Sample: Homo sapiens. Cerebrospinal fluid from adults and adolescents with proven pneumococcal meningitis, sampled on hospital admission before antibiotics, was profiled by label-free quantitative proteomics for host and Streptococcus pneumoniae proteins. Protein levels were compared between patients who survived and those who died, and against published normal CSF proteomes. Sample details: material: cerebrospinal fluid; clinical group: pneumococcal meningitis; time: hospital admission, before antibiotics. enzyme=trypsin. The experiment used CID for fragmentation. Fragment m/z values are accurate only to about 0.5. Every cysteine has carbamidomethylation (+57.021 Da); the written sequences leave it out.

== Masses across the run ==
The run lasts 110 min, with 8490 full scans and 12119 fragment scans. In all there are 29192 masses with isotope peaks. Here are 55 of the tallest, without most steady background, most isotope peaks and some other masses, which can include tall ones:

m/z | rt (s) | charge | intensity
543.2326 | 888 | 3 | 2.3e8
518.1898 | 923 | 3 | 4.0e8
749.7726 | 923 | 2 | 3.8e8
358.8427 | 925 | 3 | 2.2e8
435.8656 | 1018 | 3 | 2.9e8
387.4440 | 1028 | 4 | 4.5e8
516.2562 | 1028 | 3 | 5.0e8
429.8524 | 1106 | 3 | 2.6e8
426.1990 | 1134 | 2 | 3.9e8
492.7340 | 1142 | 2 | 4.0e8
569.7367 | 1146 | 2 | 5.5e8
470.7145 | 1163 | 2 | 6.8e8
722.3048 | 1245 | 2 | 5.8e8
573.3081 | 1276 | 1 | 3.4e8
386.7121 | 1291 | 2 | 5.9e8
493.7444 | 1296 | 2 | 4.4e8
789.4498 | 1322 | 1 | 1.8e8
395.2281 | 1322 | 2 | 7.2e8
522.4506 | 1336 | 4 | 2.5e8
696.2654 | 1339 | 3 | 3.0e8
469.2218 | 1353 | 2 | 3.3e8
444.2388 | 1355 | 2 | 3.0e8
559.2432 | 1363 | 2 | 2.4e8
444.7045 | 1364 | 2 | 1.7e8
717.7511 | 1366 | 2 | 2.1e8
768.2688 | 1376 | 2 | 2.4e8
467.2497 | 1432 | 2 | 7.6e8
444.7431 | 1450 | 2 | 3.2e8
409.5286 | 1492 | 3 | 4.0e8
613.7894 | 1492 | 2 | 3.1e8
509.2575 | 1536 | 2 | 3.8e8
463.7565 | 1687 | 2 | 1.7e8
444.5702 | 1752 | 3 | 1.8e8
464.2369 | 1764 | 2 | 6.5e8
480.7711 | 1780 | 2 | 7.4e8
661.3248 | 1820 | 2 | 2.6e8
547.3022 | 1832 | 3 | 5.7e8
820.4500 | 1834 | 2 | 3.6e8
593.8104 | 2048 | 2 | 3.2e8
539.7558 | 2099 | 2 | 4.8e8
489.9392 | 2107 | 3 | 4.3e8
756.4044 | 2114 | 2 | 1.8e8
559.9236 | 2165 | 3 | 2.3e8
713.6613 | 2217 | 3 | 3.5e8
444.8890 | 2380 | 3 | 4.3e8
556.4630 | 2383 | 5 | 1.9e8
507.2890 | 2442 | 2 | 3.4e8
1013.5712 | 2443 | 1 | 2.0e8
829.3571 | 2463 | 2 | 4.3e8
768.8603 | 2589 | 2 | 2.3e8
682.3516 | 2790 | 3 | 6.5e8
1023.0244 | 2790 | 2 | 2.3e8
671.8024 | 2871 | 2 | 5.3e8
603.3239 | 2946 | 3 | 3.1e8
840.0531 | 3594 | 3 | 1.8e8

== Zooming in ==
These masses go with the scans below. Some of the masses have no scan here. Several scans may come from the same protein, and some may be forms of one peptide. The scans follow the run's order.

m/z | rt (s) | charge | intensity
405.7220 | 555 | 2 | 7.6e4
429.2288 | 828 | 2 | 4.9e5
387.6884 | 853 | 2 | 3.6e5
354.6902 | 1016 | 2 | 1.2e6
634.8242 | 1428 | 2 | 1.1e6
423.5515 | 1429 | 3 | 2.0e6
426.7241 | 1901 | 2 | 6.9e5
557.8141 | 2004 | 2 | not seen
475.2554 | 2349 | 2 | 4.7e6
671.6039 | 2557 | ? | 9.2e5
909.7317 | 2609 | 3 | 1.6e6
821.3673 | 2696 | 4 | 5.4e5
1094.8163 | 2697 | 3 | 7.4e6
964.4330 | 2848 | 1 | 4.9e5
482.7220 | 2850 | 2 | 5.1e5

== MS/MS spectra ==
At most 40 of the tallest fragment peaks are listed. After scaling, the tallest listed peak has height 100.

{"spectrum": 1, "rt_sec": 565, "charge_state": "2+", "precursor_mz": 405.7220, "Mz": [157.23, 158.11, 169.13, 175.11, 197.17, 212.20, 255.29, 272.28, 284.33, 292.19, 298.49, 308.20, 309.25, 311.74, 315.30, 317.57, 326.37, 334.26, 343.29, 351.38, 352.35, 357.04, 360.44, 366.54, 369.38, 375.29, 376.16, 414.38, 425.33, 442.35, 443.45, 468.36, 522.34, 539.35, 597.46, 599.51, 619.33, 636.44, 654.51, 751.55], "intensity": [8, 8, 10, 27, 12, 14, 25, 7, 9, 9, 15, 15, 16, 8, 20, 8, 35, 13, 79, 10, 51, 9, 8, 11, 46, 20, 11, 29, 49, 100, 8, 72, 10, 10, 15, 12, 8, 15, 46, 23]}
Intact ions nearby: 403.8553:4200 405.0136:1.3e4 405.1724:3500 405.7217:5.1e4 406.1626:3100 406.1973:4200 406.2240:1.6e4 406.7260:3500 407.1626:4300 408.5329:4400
Candidate: RGEVPPR
How sure: 99%
From: Hemopexin (HPX, P02790)
Fragment annotation: 175.11 (y1) | 272.28 (y2) | 369.38 (y3) | 468.36 (y4) | 597.46 (y5) | 654.51 (y6) | 343.29 (b3) | 442.35 (b4) | 539.35 (b5) | 636.44 (b6) | 157.23 (y1-18) | 255.29 (y2-17) | 351.38 (y3-18) | 352.35 (y3-17) | 197.17 (b2-17) | 425.33 (b4-17) | 522.34 (b5-17) | 619.33 (b6-17) | 315.30 (a3) | 414.38 (a4) | 443.45 (b4+i)

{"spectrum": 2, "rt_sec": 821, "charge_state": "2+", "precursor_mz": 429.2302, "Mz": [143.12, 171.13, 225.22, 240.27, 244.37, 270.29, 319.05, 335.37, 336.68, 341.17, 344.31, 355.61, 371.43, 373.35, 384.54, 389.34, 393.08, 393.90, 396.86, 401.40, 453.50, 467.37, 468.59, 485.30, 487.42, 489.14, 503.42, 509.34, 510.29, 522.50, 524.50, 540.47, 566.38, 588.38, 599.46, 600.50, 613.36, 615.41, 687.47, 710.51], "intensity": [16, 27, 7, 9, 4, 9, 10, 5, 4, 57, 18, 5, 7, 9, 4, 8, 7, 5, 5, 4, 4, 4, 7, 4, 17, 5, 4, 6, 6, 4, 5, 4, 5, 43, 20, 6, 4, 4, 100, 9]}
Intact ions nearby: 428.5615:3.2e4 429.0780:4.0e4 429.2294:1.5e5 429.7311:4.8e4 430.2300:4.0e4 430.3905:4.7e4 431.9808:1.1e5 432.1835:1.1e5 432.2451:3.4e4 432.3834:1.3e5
Candidate: AVVTNPKE
How sure: 99%
From: Transthyretin (TTR, P02766)
Fragment annotation: 373.35 (y3) | 487.42 (y4) | 244.37 (y4^2) | 588.38 (y5) | 687.47 (y6) | 344.31 (y6^2) | 171.13 (b2) | 270.29 (b3) | 371.43 (b4) | 485.30 (b5) | 710.51 (b7) | 467.37 (b5-18) | 143.12 (a2)

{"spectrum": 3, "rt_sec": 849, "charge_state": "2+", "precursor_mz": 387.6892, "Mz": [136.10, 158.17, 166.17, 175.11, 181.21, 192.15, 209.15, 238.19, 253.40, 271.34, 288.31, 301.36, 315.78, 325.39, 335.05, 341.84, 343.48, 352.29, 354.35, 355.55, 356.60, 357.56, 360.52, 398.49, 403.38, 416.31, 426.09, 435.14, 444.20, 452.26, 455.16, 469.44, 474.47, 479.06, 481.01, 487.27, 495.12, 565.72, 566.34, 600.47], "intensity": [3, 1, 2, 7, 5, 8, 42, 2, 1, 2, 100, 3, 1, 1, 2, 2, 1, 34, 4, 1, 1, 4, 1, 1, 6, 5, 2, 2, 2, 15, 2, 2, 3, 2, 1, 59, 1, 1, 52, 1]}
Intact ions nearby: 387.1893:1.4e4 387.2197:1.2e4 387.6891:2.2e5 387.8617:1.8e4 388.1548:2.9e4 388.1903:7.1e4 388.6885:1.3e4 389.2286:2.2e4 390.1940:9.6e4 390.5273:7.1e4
Candidate: AGGDWLR
How sure: 50%
Other candidates: ACSPALR (prob. 35%); another sequence or form (prob. 15%)
Another sequence also explains some of the peaks.
From: AP-4 complex accessory subunit RUSC2 (RUSC2, Q8N2Y8), if the peptide is right
Fragment annotation (top candidate): 175.11 (y1) | 288.31 (y2) | 474.47 (y3) | 352.29 (y6^2) | 301.36 (b4) | 487.27 (b5) | 271.34 (y2-17) | 469.44 (b5-18)

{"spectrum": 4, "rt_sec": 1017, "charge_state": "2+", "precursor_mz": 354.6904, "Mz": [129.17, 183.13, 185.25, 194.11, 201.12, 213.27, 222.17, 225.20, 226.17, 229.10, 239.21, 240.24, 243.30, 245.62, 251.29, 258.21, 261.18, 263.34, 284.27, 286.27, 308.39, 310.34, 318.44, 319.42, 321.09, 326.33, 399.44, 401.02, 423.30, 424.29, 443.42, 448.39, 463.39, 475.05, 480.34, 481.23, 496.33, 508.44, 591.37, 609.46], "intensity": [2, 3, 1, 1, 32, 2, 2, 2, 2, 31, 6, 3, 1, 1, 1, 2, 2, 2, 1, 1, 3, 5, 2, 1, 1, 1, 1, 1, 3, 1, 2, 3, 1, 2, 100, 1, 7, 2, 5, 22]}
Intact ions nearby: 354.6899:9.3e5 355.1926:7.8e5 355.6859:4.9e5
Candidate: EVGPPLP
How sure: 80%
Other candidates: another sequence or form (prob. 20%)
From: Extracellular matrix protein 1 (ECM1, Q16610) (or a close relative), if the peptide is right
Fragment annotation: 423.30 (y4) | 480.34 (y5) | 201.12 (a2) | 258.21 (a3) | 229.10 (y2 or b2) | 481.23 (y5+i)

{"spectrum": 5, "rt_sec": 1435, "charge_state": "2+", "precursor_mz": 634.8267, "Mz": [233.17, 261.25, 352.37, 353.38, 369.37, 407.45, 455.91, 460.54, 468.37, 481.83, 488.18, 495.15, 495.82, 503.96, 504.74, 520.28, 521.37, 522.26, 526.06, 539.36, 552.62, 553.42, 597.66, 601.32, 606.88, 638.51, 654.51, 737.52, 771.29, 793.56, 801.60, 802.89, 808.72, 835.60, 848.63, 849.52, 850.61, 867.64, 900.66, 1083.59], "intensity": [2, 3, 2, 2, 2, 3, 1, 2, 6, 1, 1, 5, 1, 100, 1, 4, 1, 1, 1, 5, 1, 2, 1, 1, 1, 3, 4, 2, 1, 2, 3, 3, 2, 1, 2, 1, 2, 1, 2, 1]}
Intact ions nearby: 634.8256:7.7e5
Against scan 1, this peptide measures about 458.21 Da heavier. The peaks in common include scan 1's y3 and y4. Moved by the same mass: that scan's b3 to 801.60 (b7 here).
Candidate: FDPVRGEVPPR
How sure: 90%
From: Hemopexin (HPX, P02790)
Fragment annotation: 369.37 (y3) | 468.37 (y4) | 503.96 (y9^2) | 801.60 (b7) | 495.15 (y9-18^2)

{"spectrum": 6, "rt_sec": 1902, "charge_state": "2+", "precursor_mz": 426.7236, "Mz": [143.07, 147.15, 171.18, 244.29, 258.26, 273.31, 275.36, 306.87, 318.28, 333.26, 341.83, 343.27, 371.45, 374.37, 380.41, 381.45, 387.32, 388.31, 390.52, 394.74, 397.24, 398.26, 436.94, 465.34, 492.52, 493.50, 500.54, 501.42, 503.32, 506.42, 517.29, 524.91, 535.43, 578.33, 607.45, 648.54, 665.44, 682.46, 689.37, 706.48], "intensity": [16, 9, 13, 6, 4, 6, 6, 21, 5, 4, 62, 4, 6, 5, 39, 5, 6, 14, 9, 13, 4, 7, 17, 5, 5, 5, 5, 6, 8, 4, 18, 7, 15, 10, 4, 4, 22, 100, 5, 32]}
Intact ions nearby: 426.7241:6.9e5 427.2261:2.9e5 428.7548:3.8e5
Candidate: GLFM[Oxidation]LQK
How sure: 99%
From: Myeloid cell nuclear differentiation antigen (MNDA, P41218)
Fragment annotation: 147.15 (y1) | 275.36 (y2) | 388.31 (y3) | 535.43 (y4) | 682.46 (y5) | 341.83 (y5^2) | 398.26 (y6^2) | 171.18 (b2) | 318.28 (b3) | 465.34 (b4) | 578.33 (b5) | 706.48 (b6) | 258.26 (y2-17) | 665.44 (y5-17) | 689.37 (b6-17) | 143.07 (a2)

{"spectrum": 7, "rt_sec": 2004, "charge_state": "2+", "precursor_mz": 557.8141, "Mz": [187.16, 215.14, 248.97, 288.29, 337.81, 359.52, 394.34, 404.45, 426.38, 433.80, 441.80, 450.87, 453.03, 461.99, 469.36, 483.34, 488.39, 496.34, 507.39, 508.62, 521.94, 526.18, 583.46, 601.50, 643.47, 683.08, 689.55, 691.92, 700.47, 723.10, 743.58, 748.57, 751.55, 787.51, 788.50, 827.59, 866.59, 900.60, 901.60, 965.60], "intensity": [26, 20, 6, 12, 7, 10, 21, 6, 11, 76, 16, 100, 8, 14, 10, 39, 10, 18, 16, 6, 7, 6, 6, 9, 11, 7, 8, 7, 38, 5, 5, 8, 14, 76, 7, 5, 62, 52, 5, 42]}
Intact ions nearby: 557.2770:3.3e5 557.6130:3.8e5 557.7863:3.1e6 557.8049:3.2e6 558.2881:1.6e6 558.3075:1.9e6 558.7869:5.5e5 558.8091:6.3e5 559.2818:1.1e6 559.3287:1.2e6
Candidate: TLLSGFHALR
How sure: 90%
From: Complement C4-B (C4B, P0C0L5) (or a close relative)
Fragment annotation: 288.29 (y2) | 359.52 (y3) | 496.34 (y4) | 643.47 (y5) | 700.47 (y6) | 787.51 (y7) | 394.34 (y7^2) | 900.60 (y8) | 450.87 (y8^2) | 507.39 (y9^2) | 215.14 (b2) | 827.59 (b8) | 441.80 (y8-18^2) | 601.50 (b6-18) | 461.99 (b9-18^2) | 187.16 (a2) | 788.50 (y7+i) | 901.60 (y8+i)

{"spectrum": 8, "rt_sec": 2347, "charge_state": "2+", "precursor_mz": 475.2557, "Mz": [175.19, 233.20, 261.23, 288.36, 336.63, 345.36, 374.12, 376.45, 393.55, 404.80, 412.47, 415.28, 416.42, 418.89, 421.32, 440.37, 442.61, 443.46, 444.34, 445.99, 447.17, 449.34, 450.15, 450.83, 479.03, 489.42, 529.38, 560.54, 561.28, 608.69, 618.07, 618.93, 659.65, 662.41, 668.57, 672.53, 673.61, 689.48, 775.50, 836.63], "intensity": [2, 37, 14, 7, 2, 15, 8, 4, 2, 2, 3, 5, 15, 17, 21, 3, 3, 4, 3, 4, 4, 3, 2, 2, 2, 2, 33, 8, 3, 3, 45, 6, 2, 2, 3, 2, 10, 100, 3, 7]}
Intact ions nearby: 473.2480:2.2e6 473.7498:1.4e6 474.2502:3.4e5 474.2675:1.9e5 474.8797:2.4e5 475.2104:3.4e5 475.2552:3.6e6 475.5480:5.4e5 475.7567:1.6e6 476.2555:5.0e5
Candidate: LFCLQLR
How sure: 99%
From: Myeloid cell nuclear differentiation antigen (MNDA, P41218)
Fragment annotation: 175.19 (y1) | 288.36 (y2) | 416.42 (y3) | 529.38 (y4) | 689.48 (y5) | 345.36 (y5^2) | 836.63 (y6) | 418.89 (y6^2) | 261.23 (b2) | 421.32 (b3) | 662.41 (b5) | 775.50 (b6) | 672.53 (y5-17) | 233.20 (a2)

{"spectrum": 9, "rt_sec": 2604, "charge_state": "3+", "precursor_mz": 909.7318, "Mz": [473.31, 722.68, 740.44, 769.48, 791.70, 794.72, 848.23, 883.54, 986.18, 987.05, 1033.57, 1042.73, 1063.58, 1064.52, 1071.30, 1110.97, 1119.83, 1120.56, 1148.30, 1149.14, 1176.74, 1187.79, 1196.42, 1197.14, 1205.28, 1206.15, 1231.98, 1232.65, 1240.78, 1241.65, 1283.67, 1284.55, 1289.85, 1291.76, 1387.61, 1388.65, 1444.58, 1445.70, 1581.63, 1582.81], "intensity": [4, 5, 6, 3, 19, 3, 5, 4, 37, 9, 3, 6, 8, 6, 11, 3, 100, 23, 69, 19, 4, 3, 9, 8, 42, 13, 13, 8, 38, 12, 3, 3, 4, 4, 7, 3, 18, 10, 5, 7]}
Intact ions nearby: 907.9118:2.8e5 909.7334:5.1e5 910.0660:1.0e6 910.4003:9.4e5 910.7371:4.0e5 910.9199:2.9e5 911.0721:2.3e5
Candidate: CSANGPGLYLIHGPNLYCYSDVEK
How sure: 99%
From: Hemopexin (HPX, P02790)
Fragment annotation: 740.44 (y6) | 1063.58 (y8) | 1176.74 (y9) | 1387.61 (y11) | 1444.58 (y12) | 1581.63 (y13) | 791.70 (y13^2) | 848.23 (y14^2) | 986.18 (y16^2) | 1042.73 (y17^2) | 1071.30 (y18^2) | 1148.30 (y20^2) | 1205.28 (y21^2) | 1240.78 (y22^2) | 1284.55 (y23^2) | 1033.57 (b10) | 1283.67 (b12) | 1119.83 (y19^2 or b20^2) | 1196.42 (y21-18^2 or y21-17^2) | 1231.98 (y22-18^2 or y22-17^2) | 1064.52 (y8+i) | 1388.65 (y11+i) | 1445.70 (y12+i)

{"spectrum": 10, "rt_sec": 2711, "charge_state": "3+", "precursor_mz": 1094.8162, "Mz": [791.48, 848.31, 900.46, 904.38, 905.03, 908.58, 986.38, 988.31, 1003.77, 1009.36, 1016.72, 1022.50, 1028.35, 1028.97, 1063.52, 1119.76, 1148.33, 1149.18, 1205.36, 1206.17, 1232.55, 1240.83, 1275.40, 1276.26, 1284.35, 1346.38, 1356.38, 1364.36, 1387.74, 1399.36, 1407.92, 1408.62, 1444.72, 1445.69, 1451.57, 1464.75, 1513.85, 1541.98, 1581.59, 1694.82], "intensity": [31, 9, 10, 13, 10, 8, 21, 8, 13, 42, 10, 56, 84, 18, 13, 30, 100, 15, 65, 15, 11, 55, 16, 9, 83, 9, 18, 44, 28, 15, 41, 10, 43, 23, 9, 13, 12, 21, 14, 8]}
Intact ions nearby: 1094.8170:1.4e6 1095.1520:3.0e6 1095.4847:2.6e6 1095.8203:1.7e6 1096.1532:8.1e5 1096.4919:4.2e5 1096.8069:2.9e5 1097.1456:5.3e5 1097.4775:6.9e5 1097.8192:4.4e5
Relative to scan 9, the neutral mass is about 555.25 Da heavier. Shared peaks include that scan's y12, y13, y13^2, y16^2, y20^2, y21^2, y22^2 and y23^2.
Candidate: SLGPNSCSANGPGLYLIHGPNLYCYSDVEK
How sure: 99%
From: Hemopexin (HPX, P02790)
Fragment annotation: 900.46 (y7) | 1063.52 (y8) | 1387.74 (y11) | 1444.72 (y12) | 1581.59 (y13) | 791.48 (y13^2) | 1694.82 (y14) | 986.38 (y16^2) | 1119.76 (y19^2) | 1148.33 (y20^2) | 1205.36 (y21^2) | 1240.83 (y22^2) | 1284.35 (y23^2) | 1364.36 (y24^2) | 1407.92 (y25^2) | 1464.75 (y26^2) | 1009.36 (y27^3) | 1541.98 (y28^2) | 1028.35 (y28^3) | 1275.40 (y23-18^2) | 1445.69 (y12+i)

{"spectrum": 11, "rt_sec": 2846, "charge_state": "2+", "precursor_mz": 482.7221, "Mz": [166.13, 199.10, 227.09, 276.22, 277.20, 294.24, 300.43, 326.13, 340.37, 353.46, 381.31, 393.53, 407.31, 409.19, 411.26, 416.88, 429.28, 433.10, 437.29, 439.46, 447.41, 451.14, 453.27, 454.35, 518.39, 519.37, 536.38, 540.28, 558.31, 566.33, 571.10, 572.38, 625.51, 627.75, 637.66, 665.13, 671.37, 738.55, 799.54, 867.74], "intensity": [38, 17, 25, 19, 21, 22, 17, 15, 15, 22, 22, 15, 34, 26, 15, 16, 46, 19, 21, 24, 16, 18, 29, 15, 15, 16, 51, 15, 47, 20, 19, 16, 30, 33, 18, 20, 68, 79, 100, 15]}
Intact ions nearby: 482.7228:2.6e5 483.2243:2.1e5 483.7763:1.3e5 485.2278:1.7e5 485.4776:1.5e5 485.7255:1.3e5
Candidate: GLEEELQF
How sure: 99%
From: Complement C4-B (C4B, P0C0L5) (or a close relative)
Fragment annotation: 166.13 (y1) | 294.24 (y2) | 407.31 (y3) | 536.38 (y4) | 429.28 (b4) | 558.31 (b5) | 671.37 (b6) | 799.54 (b7) | 276.22 (y2-18) | 277.20 (y2-17) | 411.26 (b4-18) | 540.28 (b5-18)

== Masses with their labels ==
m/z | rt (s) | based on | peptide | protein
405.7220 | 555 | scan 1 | RGEVPPR | HPX
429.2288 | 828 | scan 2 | AVVTNPKE | TTR
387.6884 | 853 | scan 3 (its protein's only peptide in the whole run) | AGGDWLR (only a guess) | RUSC2, if the peptide is right (rests on one peptide)
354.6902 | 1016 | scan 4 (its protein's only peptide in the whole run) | EVGPPLP (uncertain) | ECM1 (or a close relative), if the peptide is right (rests on one peptide)
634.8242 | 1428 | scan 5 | FDPVRGEVPPR | HPX
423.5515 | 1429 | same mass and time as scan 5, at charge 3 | FDPVRGEVPPR | HPX
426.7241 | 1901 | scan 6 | GLFM[Oxidation]LQK | MNDA
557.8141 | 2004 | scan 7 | TLLSGFHALR | C4B (or a close relative)
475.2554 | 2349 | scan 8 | LFCLQLR | MNDA
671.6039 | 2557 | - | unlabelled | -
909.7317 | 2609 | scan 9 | CSANGPGLYLIHGPNLYCYSDVEK | HPX
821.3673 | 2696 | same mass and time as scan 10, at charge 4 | SLGPNSCSANGPGLYLIHGPNLYCYSDVEK | HPX
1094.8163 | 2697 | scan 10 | SLGPNSCSANGPGLYLIHGPNLYCYSDVEK | HPX
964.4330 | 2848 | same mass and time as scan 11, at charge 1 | GLEEELQF | C4B (or a close relative)
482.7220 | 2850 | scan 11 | GLEEELQF | C4B (or a close relative)

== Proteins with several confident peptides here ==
- Scans 1, 5, 9 and 10: 4 peptides of Hemopexin (HPX, P02790). These scans cover residues 209-219 and 412-441 of its 462 residues.
- Scans 6 and 8: 2 peptides of Myeloid cell nuclear differentiation antigen (MNDA, P41218). These scans cover residues 323-329 and 369-375 of its 407 residues.
- Scans 7 and 11: 2 peptides of Complement C4-B (C4B, P0C0L5). These scans cover residues 1353-1360 and 1489-1498 of its 1744 residues. Each could also come from a close relative.